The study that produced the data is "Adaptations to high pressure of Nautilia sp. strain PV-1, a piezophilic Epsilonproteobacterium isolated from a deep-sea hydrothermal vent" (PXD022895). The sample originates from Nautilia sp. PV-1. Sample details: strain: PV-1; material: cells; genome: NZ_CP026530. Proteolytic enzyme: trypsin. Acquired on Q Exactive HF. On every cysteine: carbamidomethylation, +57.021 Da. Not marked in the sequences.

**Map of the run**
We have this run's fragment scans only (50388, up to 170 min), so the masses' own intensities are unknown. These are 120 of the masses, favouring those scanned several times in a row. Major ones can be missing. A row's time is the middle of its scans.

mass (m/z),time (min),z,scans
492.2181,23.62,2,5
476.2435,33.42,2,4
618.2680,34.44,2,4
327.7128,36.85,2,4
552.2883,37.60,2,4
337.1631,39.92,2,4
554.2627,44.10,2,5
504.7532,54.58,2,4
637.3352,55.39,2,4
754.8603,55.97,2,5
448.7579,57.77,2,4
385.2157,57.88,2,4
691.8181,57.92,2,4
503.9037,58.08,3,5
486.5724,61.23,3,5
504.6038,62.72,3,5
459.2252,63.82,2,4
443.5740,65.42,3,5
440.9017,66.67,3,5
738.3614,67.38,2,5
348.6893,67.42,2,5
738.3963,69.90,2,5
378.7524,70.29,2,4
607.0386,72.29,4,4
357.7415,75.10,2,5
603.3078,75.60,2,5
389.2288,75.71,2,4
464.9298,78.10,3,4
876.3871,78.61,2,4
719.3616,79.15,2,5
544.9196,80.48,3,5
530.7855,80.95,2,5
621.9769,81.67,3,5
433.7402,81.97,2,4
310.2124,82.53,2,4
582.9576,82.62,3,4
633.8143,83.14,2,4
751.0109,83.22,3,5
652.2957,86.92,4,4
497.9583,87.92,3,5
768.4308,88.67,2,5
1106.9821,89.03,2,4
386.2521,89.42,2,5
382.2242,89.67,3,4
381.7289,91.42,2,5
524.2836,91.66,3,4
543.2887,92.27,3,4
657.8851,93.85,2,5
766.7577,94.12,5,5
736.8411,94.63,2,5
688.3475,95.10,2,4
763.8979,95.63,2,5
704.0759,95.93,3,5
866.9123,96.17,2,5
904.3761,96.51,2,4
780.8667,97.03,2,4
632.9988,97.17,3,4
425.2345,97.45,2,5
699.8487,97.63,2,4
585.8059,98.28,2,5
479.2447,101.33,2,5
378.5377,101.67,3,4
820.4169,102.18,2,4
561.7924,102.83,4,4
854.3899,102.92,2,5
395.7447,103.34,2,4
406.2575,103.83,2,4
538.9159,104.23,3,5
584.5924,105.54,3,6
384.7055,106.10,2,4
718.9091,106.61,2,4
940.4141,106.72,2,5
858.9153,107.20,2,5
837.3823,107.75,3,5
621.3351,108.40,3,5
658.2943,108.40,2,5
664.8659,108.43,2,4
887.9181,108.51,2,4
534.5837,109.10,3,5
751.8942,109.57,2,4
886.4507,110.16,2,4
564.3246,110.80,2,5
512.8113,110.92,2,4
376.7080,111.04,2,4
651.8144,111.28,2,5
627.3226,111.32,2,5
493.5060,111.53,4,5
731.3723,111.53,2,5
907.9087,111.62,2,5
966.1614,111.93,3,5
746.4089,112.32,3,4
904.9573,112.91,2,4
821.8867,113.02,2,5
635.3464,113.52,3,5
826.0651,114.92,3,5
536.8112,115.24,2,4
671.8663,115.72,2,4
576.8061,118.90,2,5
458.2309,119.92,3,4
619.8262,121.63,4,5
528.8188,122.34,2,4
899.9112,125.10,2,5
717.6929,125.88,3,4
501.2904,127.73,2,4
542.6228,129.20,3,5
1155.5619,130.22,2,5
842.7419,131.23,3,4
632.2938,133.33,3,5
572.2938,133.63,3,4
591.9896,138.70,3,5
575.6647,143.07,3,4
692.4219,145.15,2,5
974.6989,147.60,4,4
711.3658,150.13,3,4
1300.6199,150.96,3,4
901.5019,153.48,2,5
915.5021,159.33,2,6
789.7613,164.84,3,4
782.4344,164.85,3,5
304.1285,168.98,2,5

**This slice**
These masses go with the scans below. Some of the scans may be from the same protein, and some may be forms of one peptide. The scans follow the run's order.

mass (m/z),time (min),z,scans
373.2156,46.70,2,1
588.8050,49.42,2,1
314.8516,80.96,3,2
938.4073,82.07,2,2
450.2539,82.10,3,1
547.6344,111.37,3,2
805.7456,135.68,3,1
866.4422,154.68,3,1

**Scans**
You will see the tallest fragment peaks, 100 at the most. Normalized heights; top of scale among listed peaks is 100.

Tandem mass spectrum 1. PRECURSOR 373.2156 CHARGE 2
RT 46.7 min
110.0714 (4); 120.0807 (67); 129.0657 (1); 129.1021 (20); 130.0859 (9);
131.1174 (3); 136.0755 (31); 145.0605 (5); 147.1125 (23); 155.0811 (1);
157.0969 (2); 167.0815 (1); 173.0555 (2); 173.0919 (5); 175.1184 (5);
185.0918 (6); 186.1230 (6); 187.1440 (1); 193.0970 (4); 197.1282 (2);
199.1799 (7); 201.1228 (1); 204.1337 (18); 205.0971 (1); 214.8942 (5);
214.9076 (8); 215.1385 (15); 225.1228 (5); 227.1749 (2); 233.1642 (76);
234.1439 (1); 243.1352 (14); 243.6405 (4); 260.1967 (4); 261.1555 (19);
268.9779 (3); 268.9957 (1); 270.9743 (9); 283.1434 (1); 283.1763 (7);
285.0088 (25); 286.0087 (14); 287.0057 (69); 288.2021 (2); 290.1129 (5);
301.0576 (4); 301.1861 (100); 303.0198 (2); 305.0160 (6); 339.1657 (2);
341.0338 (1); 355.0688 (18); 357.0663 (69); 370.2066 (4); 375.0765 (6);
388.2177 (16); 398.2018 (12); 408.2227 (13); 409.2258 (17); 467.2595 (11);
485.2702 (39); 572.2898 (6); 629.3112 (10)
Likeliest peptide: FIPSPGK 95%
From: Biotin carboxylase (accC, B9L792, Nautilia profundicola)
Peak labels: 120.0807 Imm-F, 129.1021 y1-H2O, 130.0859 y1-NH3, 147.1125 y1, 155.0811 int(PG), 157.0969 int(PS-CO), 167.0815 int(PS-H2O), 185.0918 int(PS), 186.1230 y2-H2O, 204.1337 y2, 233.1642 a2, 261.1555 b2, 283.1763 y3-H2O, 301.1861 y3, 339.1657 int(PSPG), 370.2066 y4-H2O, 388.2177 y4, 467.2595 y5-H2O, 485.2702 y5

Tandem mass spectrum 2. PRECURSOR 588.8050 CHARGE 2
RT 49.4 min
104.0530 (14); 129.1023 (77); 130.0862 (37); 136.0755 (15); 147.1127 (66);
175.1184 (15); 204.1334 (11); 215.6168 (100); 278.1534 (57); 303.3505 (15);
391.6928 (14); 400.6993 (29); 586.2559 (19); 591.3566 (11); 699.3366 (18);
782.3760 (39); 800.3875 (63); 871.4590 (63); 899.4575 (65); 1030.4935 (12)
Likeliest peptide: DRNEAITVMK 95%
From: Biotin carboxylase (accC, B9L792, Nautilia profundicola)
Peak labels: 104.0530 Imm-M, 129.1023 y1-H2O, 130.0862 y1-NH3, 147.1127 y1, 278.1534 y2, 391.6928 b7-H2O 2+, 400.6993 b7 2+, 586.2559 b5, 591.3566 y5, 699.3366 b6, 782.3760 b7-H2O, 800.3875 b7, 871.4590 a8, 899.4575 b8, 1030.4935 b9

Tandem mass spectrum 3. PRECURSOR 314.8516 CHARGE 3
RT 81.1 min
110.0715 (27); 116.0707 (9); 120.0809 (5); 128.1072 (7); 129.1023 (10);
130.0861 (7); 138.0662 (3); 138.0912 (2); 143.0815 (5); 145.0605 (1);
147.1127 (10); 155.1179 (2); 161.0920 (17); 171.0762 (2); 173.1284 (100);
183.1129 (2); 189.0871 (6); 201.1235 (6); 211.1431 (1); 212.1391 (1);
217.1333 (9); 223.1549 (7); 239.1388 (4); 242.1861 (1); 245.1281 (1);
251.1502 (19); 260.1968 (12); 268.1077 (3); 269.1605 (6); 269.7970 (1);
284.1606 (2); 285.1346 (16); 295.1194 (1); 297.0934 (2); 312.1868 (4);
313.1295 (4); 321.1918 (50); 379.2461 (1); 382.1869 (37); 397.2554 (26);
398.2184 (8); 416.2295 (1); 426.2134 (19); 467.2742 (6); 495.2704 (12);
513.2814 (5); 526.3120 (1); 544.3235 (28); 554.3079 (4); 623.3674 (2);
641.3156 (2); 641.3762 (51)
Likeliest peptide: TSIPFHLK 99%
From: Biotin carboxylase (accC, B9L792, Nautilia profundicola)
Peak labels: 110.0715 Imm-H, 120.0809 Imm-F, 129.1023 y1-H2O, 130.0861 y1-NH3, 147.1127 y1, 161.0920 a2, 171.0762 b2-H2O, 173.1284 int(SI-CO), 183.1129 int(SI-H2O), 189.0871 b2, 201.1235 int(SI), 211.1431 int(IP), 217.1333 int(PF-CO), 223.1549 int(HL-CO), 242.1861 y2-H2O, 245.1281 int(PF), 251.1502 int(HL), 260.1968 y2, 284.1606 b3-H2O, 285.1346 int(FH), 321.1918 y5 2+, 379.2461 y3-H2O, 382.1869 int(PFH), 397.2554 y3, 398.2184 int(FHL), 495.2704 int(IPFH), 526.3120 y4-H2O, 544.3235 y4, 641.3762 y5

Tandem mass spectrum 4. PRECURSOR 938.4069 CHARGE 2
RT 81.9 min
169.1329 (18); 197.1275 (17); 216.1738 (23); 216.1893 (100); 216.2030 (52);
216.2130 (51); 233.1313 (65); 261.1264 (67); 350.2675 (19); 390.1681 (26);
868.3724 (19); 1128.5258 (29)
Likeliest peptide: M[+15.9949]LENEDFINNNYDTK 90%
From: Biotin carboxylase (accC, B9L792, Nautilia profundicola)
Peak labels: 197.1275 b2-CH4SO, 233.1313 a2, 261.1264 b2, 390.1681 b3, 868.3724 y7, 1128.5258 y9

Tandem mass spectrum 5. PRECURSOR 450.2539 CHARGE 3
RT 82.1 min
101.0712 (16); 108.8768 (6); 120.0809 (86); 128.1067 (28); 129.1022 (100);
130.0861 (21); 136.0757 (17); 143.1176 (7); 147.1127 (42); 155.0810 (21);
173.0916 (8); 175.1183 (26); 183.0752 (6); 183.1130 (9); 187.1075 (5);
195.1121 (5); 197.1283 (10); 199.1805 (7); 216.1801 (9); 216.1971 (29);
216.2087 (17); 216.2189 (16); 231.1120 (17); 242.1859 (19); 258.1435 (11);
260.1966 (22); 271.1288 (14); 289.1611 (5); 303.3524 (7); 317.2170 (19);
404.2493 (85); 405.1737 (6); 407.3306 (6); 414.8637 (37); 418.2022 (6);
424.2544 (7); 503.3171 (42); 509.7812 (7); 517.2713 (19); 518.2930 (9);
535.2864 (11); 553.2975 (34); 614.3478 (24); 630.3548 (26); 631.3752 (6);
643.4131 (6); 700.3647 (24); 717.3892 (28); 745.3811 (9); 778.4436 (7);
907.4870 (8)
Likeliest peptide: EALKEFQVSGIK 99%
From: Biotin carboxylase (accC, B9L792, Nautilia profundicola)
Peak labels: 101.0712 Imm-Q, 120.0809 Imm-F, 129.1022 y1-H2O, 130.0861 y1-NH3, 147.1127 y1, 173.0916 a2, 183.0752 b2-H2O, 187.1075 int(VS), 242.1859 y2-H2O, 258.1435 int(KE), 260.1966 y2, 317.2170 y3, 404.2493 y4, 405.1737 int(EFQ), 424.2544 b4-H2O, 503.3171 y5, 509.7812 y9-NH3 2+, 518.2930 y9 2+, 553.2975 b5-H2O, 614.3478 y6-NH3, 631.3752 y6, 700.3647 b6-H2O, 778.4436 y7, 907.4870 y8

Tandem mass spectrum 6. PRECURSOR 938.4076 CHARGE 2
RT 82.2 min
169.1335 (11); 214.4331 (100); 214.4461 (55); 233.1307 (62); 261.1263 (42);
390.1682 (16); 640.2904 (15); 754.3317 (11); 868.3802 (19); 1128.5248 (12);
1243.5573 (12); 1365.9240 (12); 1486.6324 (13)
Same precursor as scan 4 and at about the same time. Recurring here: that scan's b2, b3, y7 and y9.
Likeliest peptide: M[+15.9949]LENEDFINNNYDTK 99%
From: Biotin carboxylase (accC, B9L792, Nautilia profundicola)
Peak labels: 233.1307 a2, 261.1263 b2, 390.1682 b3, 640.2904 y5, 754.3317 y6, 868.3802 y7, 1128.5248 y9, 1243.5573 y10, 1486.6324 y12

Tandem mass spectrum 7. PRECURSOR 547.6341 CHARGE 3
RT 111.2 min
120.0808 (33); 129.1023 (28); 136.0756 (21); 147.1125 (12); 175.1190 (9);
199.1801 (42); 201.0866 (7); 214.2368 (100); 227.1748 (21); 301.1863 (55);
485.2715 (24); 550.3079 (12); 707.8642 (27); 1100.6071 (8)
Compared with scan 1, the neutral mass is about 895.46 Da heavier. Recurring here: that scan's y1, y3 and y5.
Likeliest peptide: ILAEDPEKFIPSPGK 90%
From: Biotin carboxylase (accC, B9L792, Nautilia profundicola)
Peak labels: 120.0808 Imm-F, 129.1023 y1-H2O, 147.1125 y1, 199.1801 a2, 201.0866 int(AE), 227.1748 b2, 301.1863 y3, 485.2715 y5, 550.3079 y10 2+, 707.8642 y13 2+

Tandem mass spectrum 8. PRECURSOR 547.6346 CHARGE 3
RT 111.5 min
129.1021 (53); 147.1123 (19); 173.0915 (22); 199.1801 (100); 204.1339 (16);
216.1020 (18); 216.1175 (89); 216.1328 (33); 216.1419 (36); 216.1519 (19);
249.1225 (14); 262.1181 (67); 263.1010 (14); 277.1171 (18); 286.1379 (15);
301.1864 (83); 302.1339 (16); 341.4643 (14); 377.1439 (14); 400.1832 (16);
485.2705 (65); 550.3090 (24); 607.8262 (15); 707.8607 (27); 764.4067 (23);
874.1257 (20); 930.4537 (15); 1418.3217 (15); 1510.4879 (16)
Same precursor as scan 7 and at about the same time. Shared peaks include that scan's y1, y3, y5, y10 2+ and y13 2+.
Likeliest peptide: ILAEDPEKFIPSPGK 99%
From: Biotin carboxylase (accC, B9L792, Nautilia profundicola)
Peak labels: 129.1021 y1-H2O, 147.1123 y1, 199.1801 a2, 204.1339 y2, 301.1864 y3, 485.2705 y5, 550.3090 y10 2+, 607.8262 y11 2+, 707.8607 y13 2+, 764.4067 y14 2+

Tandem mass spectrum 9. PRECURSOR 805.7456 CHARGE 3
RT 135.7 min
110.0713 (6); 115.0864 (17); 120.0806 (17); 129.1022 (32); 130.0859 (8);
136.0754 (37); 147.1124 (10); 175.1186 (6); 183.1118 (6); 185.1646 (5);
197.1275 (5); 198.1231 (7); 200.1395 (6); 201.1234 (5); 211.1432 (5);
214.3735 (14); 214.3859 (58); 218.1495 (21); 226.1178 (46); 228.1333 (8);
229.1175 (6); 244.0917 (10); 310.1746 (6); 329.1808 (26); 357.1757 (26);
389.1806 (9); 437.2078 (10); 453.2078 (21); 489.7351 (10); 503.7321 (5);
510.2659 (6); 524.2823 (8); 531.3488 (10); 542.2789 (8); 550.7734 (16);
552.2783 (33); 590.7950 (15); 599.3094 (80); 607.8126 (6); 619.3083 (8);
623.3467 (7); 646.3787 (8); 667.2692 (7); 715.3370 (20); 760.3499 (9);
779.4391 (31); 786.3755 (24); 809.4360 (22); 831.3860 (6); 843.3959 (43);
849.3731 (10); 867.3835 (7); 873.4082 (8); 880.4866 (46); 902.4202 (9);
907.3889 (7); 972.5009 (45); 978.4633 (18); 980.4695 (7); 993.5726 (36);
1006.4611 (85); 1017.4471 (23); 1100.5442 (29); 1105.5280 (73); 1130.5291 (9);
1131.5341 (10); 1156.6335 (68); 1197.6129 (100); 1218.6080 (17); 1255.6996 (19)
Likeliest peptide: VDTHVYAGYVIPQYYDSLIAK 99%
From: Biotin carboxylase (accC, B9L792, Nautilia profundicola)
Peak labels: 110.0713 Imm-H, 129.1022 y1-H2O, 130.0859 y1-NH3, 136.0754 Imm-Y, 147.1124 y1, 198.1231 int(PQ-CO), 200.1395 y2-H2O, 201.1234 y2-NH3, 211.1432 int(IP), 218.1495 y2, 226.1178 int(PQ), 389.1806 int(PQY), 453.2078 b4, 503.7321 b9 2+, 524.2823 a5, 531.3488 y5, 552.2783 b5, 590.7950 y10-NH3 2+, 599.3094 y10 2+, 646.3787 y6, 667.2692 int(PQYYD), 715.3370 b6, 786.3755 b7, 809.4360 y7, 843.3959 b8, 972.5009 y8, 978.4633 a9, 1006.4611 b9, 1105.5280 b10, 1197.6129 y10, 1218.6080 b11
Likely interfering peptide: AGDIVYLTGVIYTAR/2 at m/z 806.44, with 175.1186 y1, 244.0917 b3, 357.1757 b4, 510.2659 y4, 619.3083 b6, 623.3467 y5, 779.4391 y7, 880.4866 y8, 993.5726 y9, 1156.6335 y10, 1255.6996 y11

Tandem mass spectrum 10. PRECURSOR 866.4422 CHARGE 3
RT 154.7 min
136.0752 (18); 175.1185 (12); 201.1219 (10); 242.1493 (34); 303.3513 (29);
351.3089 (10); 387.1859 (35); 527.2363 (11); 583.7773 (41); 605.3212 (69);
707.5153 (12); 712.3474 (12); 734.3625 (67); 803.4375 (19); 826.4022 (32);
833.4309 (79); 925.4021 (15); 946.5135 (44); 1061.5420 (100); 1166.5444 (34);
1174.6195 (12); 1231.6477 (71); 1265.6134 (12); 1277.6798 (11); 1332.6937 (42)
Likeliest peptide: LQVEHPVSEM[+15.9949]VTGIDLVEWMLR 99%
From: Biotin carboxylase (accC, B9L792, Nautilia profundicola)
Peak labels: 175.1185 y1, 201.1219 int(VT), 242.1493 b2, 387.1859 int(TGID), 583.7773 b10 2+, 605.3212 y4, 712.3474 b13 2+, 734.3625 y5, 803.4375 b7, 826.4022 b15 2+, 833.4309 y6, 946.5135 y7, 1061.5420 y8, 1166.5444 b10, 1174.6195 y9, 1231.6477 y10, 1265.6134 b11, 1332.6937 y11

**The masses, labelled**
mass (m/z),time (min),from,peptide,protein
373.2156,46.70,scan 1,FIPSPGK,accC
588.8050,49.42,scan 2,DRNEAITVMK,accC
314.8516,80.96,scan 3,TSIPFHLK,accC
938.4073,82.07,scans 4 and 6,M[+15.9949]LENEDFINNNYDTK,accC
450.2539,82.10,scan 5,EALKEFQVSGIK,accC
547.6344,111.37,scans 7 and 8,ILAEDPEKFIPSPGK,accC
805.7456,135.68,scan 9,VDTHVYAGYVIPQYYDSLIAK,accC
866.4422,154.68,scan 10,LQVEHPVSEM[+15.9949]VTGIDLVEWMLR,accC

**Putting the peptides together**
- Scans 1, 2, 3, 4, 5, 6, 7, 8, 9 and 10: 8 peptides of Biotin carboxylase (accC, B9L792, Nautilia profundicola). These scans cover residues 292-313, 337-351, 365-385 and 392-436 of its 444 residues.